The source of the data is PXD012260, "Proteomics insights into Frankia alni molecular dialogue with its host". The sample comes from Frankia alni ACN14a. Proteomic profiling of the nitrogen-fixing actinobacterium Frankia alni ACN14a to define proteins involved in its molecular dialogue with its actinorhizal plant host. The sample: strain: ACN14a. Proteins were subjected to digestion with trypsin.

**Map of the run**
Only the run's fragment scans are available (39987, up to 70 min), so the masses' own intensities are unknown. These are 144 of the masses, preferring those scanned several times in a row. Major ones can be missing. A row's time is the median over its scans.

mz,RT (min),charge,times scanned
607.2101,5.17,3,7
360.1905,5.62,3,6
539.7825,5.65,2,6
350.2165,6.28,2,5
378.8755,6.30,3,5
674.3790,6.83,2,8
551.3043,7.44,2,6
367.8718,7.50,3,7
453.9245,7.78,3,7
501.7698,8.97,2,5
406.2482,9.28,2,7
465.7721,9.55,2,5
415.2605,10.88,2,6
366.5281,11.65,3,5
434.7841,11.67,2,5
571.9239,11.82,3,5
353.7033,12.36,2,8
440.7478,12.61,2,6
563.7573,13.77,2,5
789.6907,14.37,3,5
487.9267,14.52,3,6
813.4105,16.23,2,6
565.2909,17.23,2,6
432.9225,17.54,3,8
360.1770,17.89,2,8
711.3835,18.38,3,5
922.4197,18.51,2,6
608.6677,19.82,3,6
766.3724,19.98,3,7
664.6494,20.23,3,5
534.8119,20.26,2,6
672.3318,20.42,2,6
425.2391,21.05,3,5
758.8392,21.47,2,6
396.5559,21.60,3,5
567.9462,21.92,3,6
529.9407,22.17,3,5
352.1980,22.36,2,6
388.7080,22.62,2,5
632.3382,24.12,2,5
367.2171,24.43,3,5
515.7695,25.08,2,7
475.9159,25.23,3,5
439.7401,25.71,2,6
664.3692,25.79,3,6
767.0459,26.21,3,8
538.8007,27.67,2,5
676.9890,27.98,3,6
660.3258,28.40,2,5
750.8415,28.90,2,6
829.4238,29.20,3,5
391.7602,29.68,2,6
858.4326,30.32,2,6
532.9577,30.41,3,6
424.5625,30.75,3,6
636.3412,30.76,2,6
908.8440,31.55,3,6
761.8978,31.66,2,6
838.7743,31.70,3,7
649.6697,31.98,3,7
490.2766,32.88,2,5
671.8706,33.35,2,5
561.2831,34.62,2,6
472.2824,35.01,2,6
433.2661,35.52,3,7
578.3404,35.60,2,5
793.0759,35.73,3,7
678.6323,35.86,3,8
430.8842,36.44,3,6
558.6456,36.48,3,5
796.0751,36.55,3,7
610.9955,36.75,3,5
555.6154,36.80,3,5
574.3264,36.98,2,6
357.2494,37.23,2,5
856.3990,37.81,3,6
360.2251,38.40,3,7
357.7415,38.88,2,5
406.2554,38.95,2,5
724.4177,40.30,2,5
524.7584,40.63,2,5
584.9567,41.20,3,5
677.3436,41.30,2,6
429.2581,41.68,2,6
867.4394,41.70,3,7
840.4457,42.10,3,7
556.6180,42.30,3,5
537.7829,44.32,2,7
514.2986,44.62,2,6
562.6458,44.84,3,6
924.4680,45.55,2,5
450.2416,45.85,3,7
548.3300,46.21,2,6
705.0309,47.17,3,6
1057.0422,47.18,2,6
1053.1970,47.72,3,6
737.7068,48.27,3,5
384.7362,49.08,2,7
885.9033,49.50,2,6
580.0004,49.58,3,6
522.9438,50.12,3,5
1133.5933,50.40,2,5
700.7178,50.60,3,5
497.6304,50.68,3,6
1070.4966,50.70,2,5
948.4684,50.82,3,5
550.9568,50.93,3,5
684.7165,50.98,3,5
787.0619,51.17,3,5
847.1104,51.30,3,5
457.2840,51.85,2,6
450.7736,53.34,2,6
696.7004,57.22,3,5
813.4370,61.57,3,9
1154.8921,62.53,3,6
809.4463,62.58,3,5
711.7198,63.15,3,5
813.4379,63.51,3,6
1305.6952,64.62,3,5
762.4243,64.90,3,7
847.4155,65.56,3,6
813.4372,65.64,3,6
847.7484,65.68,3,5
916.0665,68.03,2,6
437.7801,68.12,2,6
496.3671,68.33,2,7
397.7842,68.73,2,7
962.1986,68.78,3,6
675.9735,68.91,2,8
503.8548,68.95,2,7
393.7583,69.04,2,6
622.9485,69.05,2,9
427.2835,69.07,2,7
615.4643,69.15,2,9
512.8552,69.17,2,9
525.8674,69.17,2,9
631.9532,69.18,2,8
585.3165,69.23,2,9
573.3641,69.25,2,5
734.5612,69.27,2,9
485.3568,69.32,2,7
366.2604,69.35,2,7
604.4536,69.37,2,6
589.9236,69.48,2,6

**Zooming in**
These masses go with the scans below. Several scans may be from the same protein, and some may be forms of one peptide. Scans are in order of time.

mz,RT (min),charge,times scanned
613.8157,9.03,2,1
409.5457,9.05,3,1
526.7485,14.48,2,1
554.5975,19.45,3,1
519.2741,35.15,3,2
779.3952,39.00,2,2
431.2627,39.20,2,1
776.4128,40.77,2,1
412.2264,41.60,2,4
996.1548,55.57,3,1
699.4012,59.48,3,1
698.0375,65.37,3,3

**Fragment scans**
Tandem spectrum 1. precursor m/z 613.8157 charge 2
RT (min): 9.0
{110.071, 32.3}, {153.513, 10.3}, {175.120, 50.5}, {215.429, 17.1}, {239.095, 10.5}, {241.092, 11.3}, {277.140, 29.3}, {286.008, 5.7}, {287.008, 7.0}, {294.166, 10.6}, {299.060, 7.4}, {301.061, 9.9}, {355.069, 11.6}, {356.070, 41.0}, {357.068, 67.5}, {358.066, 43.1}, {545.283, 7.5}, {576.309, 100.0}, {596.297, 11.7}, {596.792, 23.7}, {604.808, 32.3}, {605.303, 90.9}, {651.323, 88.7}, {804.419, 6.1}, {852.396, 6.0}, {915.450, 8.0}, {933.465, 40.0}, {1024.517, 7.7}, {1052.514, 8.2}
Sequence: HRELDGSGTVR
Confidence in the match: 99%
Close rivals: none found
Source protein: Dimethyladenosine transferase (FRAAL4043, Q0RII3)
Fragment annotation: 175.120 y1, 576.309 y6, 804.419 y8, 933.465 y9, 545.283 y10^2+, 294.166 b2, 651.323 b5, 852.396 b8, 1052.514 b10, 915.450 y9-18, 277.140 b2-17, 1024.517 a10, 604.808 prec-18^2+, 605.303 prec-17^2+, 110.071 imm(H)

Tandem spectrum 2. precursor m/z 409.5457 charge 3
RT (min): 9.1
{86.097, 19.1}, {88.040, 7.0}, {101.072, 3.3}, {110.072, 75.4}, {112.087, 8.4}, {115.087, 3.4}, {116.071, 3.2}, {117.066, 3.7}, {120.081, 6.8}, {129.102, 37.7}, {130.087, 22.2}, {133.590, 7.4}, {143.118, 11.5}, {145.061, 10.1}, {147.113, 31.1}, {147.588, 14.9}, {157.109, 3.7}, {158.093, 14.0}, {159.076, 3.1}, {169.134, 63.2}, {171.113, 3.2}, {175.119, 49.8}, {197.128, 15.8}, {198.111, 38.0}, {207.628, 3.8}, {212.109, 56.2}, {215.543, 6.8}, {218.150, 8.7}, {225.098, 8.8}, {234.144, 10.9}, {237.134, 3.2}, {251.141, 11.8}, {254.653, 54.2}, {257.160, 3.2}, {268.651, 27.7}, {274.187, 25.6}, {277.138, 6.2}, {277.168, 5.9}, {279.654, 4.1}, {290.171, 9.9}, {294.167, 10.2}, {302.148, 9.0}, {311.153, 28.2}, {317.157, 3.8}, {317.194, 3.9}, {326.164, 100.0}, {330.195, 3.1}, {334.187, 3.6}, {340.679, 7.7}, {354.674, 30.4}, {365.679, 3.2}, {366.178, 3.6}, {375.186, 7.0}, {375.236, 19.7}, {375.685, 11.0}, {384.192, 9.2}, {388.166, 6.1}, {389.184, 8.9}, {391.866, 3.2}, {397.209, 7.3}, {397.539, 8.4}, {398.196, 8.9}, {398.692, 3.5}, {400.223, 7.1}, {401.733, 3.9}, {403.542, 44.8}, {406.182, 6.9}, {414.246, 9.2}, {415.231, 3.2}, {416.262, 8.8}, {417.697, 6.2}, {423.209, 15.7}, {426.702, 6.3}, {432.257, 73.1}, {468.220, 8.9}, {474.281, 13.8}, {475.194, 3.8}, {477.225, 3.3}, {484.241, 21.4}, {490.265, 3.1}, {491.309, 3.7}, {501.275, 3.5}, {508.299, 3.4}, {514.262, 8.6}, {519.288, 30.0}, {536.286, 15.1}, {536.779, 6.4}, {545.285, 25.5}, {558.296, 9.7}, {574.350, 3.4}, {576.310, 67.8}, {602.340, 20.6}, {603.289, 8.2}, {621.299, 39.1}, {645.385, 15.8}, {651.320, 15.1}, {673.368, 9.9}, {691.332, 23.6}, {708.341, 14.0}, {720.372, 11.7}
The same neutral mass as scan 1, in a different charge state and at about the same time. Recurring here: scan 1's b2, b5, y1, y6 and y10^2+.
Sequence: HRELDGSGTVR
Confidence in the match: 99%
Close rivals: none found
Source protein: Dimethyladenosine transferase (FRAAL4043, Q0RII3)
Fragment annotation: 175.119 y1, 274.187 y2, 375.236 y3, 432.257 y4, 519.288 y5, 576.310 y6, 691.332 y7, 545.285 y10^2+, 294.167 b2, 147.588 b2^2+, 423.209 b3, 212.109 b3^2+, 268.651 b4^2+, 651.320 b5, 326.164 b5^2+, 708.341 b6, 354.674 b6^2+, 426.702 b8^2+, 477.225 b9^2+, 157.109 y1-18, 158.093 y1-17, 257.160 y2-17, 414.246 y4-18, 415.231 y4-17, 207.628 y4-18^2+, 501.275 y5-18, 251.141 y5-18^2+, 558.296 y6-18, 279.654 y6-18^2+, 277.138 b2-17, 406.182 b3-17, 317.157 b5-18^2+, 389.184 b7-18^2+, 417.697 b8-18^2+, 468.220 b9-18^2+, 403.542 prec-18^3+, 117.066 int(GS-28), 145.061 int(GS), 159.076 int(GT), 514.262 int(RELD), 86.097 imm(L/I), 88.040 imm(D), 110.072 imm(H), 112.087 imm(R-17)

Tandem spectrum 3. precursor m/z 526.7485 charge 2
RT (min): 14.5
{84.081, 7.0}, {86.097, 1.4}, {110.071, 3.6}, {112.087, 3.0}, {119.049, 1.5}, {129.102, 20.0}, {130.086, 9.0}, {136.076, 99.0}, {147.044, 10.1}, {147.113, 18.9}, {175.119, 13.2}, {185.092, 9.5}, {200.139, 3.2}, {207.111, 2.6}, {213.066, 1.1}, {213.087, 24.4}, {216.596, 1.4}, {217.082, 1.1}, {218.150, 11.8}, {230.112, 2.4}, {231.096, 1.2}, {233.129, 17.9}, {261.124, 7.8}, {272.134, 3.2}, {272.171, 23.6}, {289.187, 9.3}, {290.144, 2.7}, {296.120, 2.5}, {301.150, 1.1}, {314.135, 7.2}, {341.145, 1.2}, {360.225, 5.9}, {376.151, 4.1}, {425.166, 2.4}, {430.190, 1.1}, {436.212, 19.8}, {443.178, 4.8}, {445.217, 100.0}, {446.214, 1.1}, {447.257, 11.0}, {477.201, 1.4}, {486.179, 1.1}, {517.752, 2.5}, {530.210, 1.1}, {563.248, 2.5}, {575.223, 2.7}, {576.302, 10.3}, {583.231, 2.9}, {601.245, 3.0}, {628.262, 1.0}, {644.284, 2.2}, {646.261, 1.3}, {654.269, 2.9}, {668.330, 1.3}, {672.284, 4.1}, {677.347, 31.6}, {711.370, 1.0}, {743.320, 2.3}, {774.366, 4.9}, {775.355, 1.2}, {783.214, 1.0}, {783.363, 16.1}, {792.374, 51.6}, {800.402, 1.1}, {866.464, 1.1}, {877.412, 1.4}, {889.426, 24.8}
Sequence: YPDTESAAAK
Confidence in the match: 99%
Close rivals: none found
Source protein: Serine/threonine specific protein phosphatase (pphA, Q0RB14)
Fragment annotation: 147.113 y1, 218.150 y2, 289.187 y3, 360.225 y4, 447.257 y5, 576.302 y6, 677.347 y7, 792.374 y8, 889.426 y9, 445.217 y9^2+, 261.124 b2, 376.151 b3, 477.201 b4, 129.102 y1-18, 130.086 y1-17, 200.139 y2-18, 774.366 y8-18, 775.355 y8-17, 436.212 y9-18^2+, 233.129 a2, 185.092 int(PD-28), 213.087 int(PD), 217.082 int(DT), 230.112 int(SAA), 231.096 int(TE), 301.150 int(SAAA), 314.135 int(PDT), 443.178 int(PDTE), 530.210 int(PDTES), 601.245 int(PDTESA), 84.081 imm(K-17), 136.076 imm(Y)

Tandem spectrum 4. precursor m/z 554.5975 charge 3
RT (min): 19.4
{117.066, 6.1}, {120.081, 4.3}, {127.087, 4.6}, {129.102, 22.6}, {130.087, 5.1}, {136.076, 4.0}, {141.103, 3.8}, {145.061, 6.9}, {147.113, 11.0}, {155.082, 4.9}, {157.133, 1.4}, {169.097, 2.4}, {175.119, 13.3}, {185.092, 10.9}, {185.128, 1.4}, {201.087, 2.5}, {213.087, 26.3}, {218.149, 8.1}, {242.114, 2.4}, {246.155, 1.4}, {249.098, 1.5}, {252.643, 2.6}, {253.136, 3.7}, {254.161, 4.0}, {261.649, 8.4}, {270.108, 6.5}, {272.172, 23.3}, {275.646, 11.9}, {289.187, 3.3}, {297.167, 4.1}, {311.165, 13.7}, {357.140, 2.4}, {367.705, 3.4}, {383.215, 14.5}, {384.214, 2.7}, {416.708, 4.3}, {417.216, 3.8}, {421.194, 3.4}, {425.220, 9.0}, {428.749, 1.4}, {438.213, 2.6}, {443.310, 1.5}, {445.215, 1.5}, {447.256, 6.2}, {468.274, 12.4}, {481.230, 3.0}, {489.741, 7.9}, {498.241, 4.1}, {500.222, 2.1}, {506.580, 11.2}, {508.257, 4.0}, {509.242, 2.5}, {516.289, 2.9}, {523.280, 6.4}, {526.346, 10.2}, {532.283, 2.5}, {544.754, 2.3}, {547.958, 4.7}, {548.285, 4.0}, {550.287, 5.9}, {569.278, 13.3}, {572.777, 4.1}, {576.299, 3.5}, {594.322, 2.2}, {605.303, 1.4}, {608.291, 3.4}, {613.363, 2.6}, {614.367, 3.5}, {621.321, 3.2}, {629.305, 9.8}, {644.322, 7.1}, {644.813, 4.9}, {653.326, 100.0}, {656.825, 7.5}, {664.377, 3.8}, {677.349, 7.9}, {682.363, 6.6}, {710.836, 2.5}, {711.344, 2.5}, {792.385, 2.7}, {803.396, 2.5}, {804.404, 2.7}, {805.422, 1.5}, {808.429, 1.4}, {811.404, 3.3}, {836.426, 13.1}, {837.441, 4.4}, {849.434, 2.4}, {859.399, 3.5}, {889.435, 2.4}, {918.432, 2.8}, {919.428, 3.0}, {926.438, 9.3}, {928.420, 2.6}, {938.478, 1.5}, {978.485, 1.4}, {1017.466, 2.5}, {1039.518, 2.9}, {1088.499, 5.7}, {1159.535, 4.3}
Relative to scan 3, the neutral mass is about 609.29 Da heavier. Recurring here: scan 3's y1, y2, y3, y5, y6, y7, y9 and y9^2+.
Sequence: SGPDPRYPDTESAAAK
Confidence in the match: 99%
Close rivals: none found
Source protein: Serine/threonine specific protein phosphatase (pphA, Q0RB14)
Fragment annotation: 147.113 y1, 218.149 y2, 289.187 y3, 447.256 y5, 576.299 y6, 677.349 y7, 889.435 y9, 445.215 y9^2+, 653.326 y12^2+, 710.836 y13^2+, 506.580 y14^3+, 145.061 b2, 242.114 b3, 357.140 b4, 129.102 y1-18, 130.087 y1-17, 644.322 y12-18^2+, 644.813 y12-17^2+, 117.066 a2, 270.108 int(GPD), 629.305 int(PDPRY), 136.076 imm(Y), 711.344 y13^2+ isotope
Likely co-fragmented peptide: QRQHALDELADHAR, charge 3, m/z 553.95; its peaks: 175.119 y1, 246.155 y2, 383.215 y3, 498.241 y4, 550.287 b4, 569.278 y5, 621.321 b5, 682.363 y6, 811.404 y7, 849.434 b7, 926.438 y8, 1039.518 y9

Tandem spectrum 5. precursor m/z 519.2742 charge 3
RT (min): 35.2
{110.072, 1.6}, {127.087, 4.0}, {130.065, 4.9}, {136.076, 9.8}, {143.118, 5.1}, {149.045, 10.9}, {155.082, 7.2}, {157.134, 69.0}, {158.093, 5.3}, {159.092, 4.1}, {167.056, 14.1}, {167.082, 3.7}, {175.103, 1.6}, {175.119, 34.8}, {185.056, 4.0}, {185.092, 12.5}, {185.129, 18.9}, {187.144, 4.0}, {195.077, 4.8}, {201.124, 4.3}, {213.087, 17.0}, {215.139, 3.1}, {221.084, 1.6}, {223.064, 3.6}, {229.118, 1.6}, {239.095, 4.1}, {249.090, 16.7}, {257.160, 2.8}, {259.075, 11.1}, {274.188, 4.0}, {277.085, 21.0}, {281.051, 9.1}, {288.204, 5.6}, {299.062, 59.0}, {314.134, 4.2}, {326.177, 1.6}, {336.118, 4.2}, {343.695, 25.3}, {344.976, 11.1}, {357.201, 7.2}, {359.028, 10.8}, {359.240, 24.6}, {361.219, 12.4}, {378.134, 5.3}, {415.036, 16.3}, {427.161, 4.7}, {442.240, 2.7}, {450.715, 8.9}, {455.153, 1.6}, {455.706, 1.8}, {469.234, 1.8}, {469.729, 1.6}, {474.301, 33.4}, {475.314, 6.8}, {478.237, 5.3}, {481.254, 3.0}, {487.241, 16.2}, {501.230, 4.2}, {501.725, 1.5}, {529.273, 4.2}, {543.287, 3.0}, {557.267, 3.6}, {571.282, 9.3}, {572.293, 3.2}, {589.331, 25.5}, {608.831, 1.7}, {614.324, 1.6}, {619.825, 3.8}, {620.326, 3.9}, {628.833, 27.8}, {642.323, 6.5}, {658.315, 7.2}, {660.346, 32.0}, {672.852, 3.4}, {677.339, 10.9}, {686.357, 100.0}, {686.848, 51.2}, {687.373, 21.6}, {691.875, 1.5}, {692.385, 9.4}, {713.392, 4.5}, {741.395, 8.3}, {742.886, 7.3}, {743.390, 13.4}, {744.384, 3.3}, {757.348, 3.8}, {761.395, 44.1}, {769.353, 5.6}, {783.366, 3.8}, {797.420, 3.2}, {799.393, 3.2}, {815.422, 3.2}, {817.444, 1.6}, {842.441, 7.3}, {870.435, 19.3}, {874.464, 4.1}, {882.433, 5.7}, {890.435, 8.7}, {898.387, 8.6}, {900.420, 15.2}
Sequence: ALDGREVEPDLSVR
Confidence in the match: 99%
Close rivals: none found
Source protein: Serine/threonine specific protein phosphatase (pphA, Q0RB14)
Fragment annotation: 175.119 y1, 274.188 y2, 361.219 y3, 474.301 y4, 589.331 y5, 343.695 y6^2+, 815.422 y7, 628.833 y11^2+, 686.357 y12^2+, 742.886 y13^2+, 185.129 b2, 642.323 b6, 741.395 b7, 870.435 b8, 158.093 y1-17, 257.160 y2-17, 797.420 y7-18, 619.825 y11-18^2+, 620.326 y11-17^2+, 677.339 y12-18^2+, 157.134 a2, 614.324 a6, 713.392 a7, 842.441 a8, 442.240 int(LDGR)

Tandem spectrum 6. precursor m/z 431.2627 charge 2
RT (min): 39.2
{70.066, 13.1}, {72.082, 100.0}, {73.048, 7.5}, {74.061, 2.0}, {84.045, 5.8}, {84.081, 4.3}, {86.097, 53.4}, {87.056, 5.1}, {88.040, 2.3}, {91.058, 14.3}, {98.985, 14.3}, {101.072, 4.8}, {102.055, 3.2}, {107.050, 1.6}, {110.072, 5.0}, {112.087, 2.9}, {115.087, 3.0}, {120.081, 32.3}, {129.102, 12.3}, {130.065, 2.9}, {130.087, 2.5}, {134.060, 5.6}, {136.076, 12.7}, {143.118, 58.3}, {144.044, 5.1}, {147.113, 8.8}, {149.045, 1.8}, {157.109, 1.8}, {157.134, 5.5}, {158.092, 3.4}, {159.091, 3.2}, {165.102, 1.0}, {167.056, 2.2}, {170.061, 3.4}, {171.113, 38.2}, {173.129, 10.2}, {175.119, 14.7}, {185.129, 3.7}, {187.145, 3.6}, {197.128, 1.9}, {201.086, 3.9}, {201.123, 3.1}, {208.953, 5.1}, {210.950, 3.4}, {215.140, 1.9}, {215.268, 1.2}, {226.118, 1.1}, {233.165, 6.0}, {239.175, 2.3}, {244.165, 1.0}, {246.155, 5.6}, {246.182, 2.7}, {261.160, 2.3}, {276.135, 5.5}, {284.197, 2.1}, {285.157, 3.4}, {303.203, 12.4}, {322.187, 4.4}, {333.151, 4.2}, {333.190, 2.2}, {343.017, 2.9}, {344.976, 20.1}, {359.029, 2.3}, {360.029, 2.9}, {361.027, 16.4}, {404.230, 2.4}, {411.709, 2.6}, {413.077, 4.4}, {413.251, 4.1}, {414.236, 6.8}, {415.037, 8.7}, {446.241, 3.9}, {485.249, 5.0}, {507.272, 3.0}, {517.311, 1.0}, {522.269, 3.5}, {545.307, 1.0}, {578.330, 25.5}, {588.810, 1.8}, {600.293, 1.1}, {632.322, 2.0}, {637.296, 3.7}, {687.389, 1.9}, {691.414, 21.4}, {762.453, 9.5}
Sequence: VALFQGVK
Confidence in the match: 99%
Close rivals: none found
Source protein: Serine/threonine specific protein phosphatase (pphA, Q0RB14)
Fragment annotation: 147.113 y1, 246.182 y2, 303.203 y3, 578.330 y5, 691.414 y6, 762.453 y7, 171.113 b2, 284.197 b3, 129.102 y1-18, 130.087 y1-17, 414.236 y4-17, 413.251 b4-18, 143.118 a2, 157.134 int(AL-28), 185.129 int(AL), 233.165 int(LF-28), 261.160 int(LF), 276.135 int(FQ), 285.157 int(QGV), 446.241 int(LFQG), 72.082 imm(V), 84.045 imm(Q-17), 84.081 imm(K-17), 86.097 imm(L/I), 101.072 imm(Q), 120.081 imm(F)

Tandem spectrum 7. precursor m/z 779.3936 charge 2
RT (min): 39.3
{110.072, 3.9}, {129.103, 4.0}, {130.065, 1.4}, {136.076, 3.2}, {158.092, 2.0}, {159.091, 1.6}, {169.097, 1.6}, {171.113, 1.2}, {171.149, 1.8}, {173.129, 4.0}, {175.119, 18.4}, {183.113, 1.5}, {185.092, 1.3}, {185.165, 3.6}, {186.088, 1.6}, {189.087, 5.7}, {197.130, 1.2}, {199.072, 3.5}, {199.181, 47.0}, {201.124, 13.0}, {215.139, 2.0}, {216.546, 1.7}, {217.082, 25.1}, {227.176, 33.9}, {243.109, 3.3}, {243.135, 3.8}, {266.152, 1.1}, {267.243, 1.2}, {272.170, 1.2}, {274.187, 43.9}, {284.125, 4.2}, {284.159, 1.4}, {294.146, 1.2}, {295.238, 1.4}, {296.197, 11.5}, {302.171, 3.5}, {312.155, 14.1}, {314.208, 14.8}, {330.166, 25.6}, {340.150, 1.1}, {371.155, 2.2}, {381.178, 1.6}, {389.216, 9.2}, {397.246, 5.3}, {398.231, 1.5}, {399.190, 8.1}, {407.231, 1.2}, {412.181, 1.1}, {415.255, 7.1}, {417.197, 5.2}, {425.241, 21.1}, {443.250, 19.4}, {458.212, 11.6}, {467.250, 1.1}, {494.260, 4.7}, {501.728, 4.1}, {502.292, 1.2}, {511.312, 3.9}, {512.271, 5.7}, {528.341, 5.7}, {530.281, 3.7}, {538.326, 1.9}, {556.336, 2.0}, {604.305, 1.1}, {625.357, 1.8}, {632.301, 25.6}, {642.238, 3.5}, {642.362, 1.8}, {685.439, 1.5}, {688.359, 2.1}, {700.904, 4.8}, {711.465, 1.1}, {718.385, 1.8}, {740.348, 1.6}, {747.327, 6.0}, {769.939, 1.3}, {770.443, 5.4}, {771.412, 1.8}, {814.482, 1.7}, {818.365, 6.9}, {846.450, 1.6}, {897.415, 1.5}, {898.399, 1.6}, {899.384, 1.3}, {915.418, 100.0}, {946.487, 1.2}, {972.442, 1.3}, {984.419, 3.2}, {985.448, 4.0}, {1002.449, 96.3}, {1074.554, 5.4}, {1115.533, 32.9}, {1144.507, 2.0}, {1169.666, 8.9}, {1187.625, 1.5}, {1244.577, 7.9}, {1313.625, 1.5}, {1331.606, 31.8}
Sequence: LLSEISPADQDDVR
Confidence in the match: 99%
Close rivals: none found
Source protein: Serine/threonine specific protein phosphatase (pphA, Q0RB14)
Fragment annotation: 175.119 y1, 274.187 y2, 389.216 y3, 632.301 y5, 747.327 y6, 818.365 y7, 915.418 y8, 458.212 y8^2+, 1002.449 y9, 501.728 y9^2+, 1115.533 y10, 1244.577 y11, 1331.606 y12, 227.176 b2, 314.208 b3, 443.250 b4, 556.336 b5, 158.092 y1-17, 897.415 y8-18, 898.399 y8-17, 296.197 b3-18, 425.241 b4-18, 538.326 b5-18, 625.357 b6-18, 199.181 a2, 415.255 a4, 528.341 a5, 169.097 int(PA), 173.129 int(LS-28), 183.113 int(LS-18), 185.092 int(SP), 189.087 int(SE-28), 199.072 int(SE-18), 201.124 int(LS), 215.139 int(EI-28), 217.082 int(SE), 243.135 int(EI), 284.125 int(PAD), 312.155 int(LSE-18), 330.166 int(LSE), 371.155 int(SPAD), 412.181 int(PADQ), 417.197 int(SEIS), 642.238 int(PADQDD)

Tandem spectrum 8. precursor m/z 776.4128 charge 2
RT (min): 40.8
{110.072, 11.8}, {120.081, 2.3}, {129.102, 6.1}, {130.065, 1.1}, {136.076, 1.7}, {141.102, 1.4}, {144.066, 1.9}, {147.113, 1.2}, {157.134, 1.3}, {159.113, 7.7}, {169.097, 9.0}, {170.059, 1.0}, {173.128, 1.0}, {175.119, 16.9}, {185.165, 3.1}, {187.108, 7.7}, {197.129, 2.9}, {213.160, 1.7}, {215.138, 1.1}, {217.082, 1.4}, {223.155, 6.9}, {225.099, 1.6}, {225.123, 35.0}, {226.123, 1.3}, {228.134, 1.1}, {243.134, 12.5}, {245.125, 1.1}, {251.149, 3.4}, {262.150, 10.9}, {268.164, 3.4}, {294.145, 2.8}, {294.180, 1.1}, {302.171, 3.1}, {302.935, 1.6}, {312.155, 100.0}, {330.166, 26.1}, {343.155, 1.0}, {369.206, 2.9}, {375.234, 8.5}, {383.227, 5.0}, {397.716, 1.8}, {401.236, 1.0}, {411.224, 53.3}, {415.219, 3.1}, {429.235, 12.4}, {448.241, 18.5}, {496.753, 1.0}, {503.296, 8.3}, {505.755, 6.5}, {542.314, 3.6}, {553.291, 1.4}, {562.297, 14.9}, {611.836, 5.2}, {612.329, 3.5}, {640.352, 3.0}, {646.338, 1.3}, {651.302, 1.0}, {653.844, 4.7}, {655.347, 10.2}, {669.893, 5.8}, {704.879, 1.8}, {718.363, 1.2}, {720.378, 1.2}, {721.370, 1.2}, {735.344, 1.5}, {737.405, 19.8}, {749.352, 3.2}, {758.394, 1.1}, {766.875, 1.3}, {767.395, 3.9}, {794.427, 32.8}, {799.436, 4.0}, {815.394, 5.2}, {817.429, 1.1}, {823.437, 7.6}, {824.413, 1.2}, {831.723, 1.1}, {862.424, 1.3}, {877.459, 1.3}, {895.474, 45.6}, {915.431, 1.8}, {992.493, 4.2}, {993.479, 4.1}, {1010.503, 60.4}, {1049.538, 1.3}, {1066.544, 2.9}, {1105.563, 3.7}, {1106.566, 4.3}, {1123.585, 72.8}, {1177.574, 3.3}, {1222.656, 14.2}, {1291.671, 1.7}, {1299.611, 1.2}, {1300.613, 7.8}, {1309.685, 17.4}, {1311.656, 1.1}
Sequence: [Acetyl]-TVSVIDTGPHQISR
Confidence in the match: 99%
Close rivals: none found
Source protein: Dimethyladenosine transferase (FRAAL4043, Q0RII3)
Fragment annotation: 175.119 y1, 262.150 y2, 375.234 y3, 503.296 y4, 640.352 y5, 737.405 y6, 794.427 y7, 397.716 y7^2+, 895.474 y8, 448.241 y8^2+, 1010.503 y9, 505.755 y9^2+, 1123.585 y10, 562.297 y10^2+, 1222.656 y11, 611.836 y11^2+, 1309.685 y12, 655.347 y12^2+, 704.879 y13^2+, 144.066 b1, 243.134 b2, 330.166 b3, 429.235 b4, 542.314 b5, 758.394 b7, 245.125 y2-17, 720.378 y6-17, 877.459 y8-18, 992.493 y9-18, 993.479 y9-17, 496.753 y9-18^2+, 1106.566 y10-17, 553.291 y10-18^2+, 1291.671 y12-18, 646.338 y12-18^2+, 225.123 b2-18, 312.155 b3-18, 411.224 b4-18, 215.138 a2, 302.171 a3, 401.236 a4, 159.113 int(VS-28), 169.097 int(VS-18), 185.165 int(VI-28), 187.108 int(VS), 213.160 int(VI), 217.082 int(DT), 415.219 int(SVID), 110.072 imm(H)

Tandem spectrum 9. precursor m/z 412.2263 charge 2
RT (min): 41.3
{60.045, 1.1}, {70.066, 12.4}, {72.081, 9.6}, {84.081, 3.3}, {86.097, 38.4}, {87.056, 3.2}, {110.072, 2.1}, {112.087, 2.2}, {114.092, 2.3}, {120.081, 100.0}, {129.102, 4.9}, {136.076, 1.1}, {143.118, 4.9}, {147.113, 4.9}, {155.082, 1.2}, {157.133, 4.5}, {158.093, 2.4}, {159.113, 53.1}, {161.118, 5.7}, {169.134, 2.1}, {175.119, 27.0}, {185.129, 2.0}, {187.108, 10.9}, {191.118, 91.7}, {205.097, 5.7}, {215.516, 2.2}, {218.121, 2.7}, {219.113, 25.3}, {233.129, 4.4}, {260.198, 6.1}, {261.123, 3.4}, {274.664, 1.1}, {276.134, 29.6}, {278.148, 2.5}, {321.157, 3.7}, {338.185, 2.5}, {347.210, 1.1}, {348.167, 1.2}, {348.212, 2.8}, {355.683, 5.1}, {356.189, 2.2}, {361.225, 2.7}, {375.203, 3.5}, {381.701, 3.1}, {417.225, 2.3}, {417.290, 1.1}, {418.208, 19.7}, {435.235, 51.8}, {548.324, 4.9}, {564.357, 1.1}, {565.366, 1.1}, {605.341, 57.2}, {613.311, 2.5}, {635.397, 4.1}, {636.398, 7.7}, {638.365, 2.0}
Sequence: AFGLPYR
Confidence in the match: 99%
Close rivals: none found
Source protein: Dimethyladenosine transferase (FRAAL4043, Q0RII3)
Fragment annotation: 175.119 y1, 338.185 y2, 435.235 y3, 548.324 y4, 274.664 y4^2+, 605.341 y5, 219.113 b2, 276.134 b3, 158.093 y1-17, 321.157 y2-17, 417.225 y3-18, 418.208 y3-17, 191.118 a2, 205.097 int(FG), 233.129 int(PY-28), 261.123 int(PY), 70.066 imm(P), 86.097 imm(L/I), 112.087 imm(R-17), 120.081 imm(F), 136.076 imm(Y)

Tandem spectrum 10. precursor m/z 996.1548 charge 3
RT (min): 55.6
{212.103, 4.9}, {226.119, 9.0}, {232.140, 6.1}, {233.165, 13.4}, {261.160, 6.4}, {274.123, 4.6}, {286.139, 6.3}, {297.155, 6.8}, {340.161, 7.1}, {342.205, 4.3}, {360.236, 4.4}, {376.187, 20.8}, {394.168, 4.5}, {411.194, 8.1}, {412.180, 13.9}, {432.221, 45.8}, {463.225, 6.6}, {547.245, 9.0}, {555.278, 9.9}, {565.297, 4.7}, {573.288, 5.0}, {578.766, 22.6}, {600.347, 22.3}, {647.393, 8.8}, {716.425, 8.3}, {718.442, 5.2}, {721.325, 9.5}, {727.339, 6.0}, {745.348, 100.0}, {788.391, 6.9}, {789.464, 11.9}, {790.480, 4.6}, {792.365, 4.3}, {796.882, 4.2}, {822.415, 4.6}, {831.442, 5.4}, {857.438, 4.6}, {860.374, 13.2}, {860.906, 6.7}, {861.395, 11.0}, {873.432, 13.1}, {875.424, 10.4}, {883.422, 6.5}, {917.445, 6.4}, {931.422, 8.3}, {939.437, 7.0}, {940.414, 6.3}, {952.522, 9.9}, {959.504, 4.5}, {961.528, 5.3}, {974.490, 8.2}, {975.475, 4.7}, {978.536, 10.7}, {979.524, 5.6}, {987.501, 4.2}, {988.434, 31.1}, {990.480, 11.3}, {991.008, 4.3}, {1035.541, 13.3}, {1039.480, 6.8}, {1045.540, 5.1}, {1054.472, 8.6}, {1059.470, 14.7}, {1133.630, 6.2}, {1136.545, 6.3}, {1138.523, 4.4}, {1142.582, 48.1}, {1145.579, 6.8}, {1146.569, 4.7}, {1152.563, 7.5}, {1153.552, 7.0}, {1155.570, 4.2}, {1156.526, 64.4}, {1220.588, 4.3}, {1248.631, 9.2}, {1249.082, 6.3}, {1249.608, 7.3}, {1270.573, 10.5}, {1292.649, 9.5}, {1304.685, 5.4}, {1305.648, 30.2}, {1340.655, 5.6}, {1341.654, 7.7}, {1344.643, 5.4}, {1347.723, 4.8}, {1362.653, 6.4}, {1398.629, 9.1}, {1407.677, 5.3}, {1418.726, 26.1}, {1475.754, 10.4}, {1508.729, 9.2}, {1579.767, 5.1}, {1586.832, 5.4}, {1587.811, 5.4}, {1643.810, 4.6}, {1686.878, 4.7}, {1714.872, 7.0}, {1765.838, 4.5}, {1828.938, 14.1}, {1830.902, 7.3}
Sequence: none found
Some peaks fit a peptide that may have been co-isolated: FLDLGFWRPATNPAGANPAGADPTDGAER, charge 3, m/z 995.48; its peaks: 261.160 b2, 376.187 b3, 432.221 y4, 547.245 y5, 745.348 y7, 860.374 y8, 988.434 y10, 1035.541 b8, 1059.470 y11, 1156.526 y12, 1270.573 y13, 1304.685 b11, 1398.629 y15, 1418.726 b12, 1714.872 b16

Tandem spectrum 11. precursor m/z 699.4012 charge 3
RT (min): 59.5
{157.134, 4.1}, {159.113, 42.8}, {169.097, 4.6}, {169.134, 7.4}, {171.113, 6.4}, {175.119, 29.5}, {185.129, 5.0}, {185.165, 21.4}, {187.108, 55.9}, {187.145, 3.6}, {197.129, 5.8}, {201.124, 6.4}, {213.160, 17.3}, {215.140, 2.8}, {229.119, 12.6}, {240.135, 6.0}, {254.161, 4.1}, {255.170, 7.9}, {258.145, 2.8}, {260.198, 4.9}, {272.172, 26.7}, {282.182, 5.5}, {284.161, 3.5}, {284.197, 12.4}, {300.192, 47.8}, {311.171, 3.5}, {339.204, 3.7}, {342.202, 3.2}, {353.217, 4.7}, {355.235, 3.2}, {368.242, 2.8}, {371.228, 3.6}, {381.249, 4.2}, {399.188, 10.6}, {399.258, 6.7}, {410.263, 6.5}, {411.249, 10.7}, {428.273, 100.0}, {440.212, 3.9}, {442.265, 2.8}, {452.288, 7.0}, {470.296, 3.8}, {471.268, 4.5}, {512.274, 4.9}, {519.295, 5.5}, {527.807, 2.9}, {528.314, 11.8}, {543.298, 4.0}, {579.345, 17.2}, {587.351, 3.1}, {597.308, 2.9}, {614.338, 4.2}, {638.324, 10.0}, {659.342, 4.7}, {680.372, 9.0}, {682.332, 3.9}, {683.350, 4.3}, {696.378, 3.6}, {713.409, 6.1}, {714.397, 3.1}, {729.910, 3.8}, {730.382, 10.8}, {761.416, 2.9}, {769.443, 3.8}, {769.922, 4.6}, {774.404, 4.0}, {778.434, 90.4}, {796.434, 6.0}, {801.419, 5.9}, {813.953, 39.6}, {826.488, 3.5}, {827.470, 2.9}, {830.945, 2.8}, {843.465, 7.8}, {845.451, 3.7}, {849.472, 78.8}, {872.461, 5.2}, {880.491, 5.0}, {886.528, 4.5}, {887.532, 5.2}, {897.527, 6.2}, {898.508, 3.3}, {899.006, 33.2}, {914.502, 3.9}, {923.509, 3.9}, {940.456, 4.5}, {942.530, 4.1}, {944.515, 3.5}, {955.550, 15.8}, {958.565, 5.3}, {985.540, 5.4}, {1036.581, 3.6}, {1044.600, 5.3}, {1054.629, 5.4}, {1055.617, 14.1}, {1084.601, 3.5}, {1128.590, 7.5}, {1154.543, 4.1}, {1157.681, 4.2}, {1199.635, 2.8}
Sequence: SVLVAAPVSDLFAIVADPRR
Confidence in the match: 99%
Close rivals: none found
Source protein: Dimethyladenosine transferase (FRAAL4043, Q0RII3)
Fragment annotation: 175.119 y1, 428.273 y3, 543.298 y4, 614.338 y5, 713.409 y6, 826.488 y7, 897.527 y8, 1044.600 y9, 1157.681 y10, 579.345 y10^2+, 680.372 y12^2+, 729.910 y13^2+, 778.434 y14^2+, 813.953 y15^2+, 849.472 y16^2+, 899.006 y17^2+, 955.550 y18^2+, 187.108 b2, 300.192 b3, 399.258 b4, 470.296 b5, 410.263 y3-18, 411.249 y3-17, 597.308 y5-17, 696.378 y6-17, 769.922 y14-17^2+, 169.097 b2-18, 282.182 b3-18, 381.249 b4-18, 452.288 b5-18, 159.113 a2, 157.134 int(AI-28), 169.134 int(PV-28), 171.113 int(VA), 185.129 int(AI), 185.165 int(VL-28), 197.129 int(PV), 201.124 int(DL-28), 213.160 int(VL), 229.119 int(DL), 240.135 int(AAP), 254.161 int(PR), 284.161 int(PVS), 284.197 int(LVA), 339.204 int(VAAP), 355.235 int(LVAA), 399.188 int(PVSD), 512.274 int(PVSDL), 659.342 int(PVSDLF)

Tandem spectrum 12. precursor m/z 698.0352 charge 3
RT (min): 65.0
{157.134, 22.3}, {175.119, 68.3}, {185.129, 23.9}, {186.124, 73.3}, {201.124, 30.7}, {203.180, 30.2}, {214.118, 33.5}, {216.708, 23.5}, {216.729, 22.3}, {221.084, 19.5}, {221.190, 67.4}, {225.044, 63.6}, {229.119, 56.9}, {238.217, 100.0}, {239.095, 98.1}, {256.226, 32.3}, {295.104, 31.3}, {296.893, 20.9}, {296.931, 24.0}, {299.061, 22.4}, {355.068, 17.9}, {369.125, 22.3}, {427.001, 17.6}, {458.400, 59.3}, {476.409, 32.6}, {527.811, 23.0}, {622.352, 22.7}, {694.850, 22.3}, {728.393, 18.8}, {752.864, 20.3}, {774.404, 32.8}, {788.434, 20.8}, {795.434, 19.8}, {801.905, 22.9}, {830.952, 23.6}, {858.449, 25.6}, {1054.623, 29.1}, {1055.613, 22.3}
Sequence: no confident match

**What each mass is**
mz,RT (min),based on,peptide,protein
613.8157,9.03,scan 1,HRELDGSGTVR,Dimethyladenosine transferase (Q0RII3)
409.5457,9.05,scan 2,HRELDGSGTVR,Dimethyladenosine transferase (Q0RII3)
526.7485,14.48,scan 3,YPDTESAAAK,pphA
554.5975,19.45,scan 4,SGPDPRYPDTESAAAK,pphA
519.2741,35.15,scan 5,ALDGREVEPDLSVR,pphA
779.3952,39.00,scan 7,LLSEISPADQDDVR,pphA
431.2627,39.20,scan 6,VALFQGVK,pphA
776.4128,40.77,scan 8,[Acetyl]-TVSVIDTGPHQISR,Dimethyladenosine transferase (Q0RII3)
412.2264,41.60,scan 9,AFGLPYR,Dimethyladenosine transferase (Q0RII3)
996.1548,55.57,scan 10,unknown,-
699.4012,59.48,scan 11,SVLVAAPVSDLFAIVADPRR,Dimethyladenosine transferase (Q0RII3)
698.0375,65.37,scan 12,unknown,-

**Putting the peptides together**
- Scans 1, 2, 8, 9 and 11: 4 peptides of Dimethyladenosine transferase (FRAAL4043, Q0RII3). These scans cover residues 2-46 and 67-73 of its 162 residues.
- Scans 3, 4, 5, 6 and 7: 5 peptides of Serine/threonine specific protein phosphatase (pphA, Q0RB14). These scans cover residues 130-143, 234-249, 328-335 and 353-366 of its 444 residues.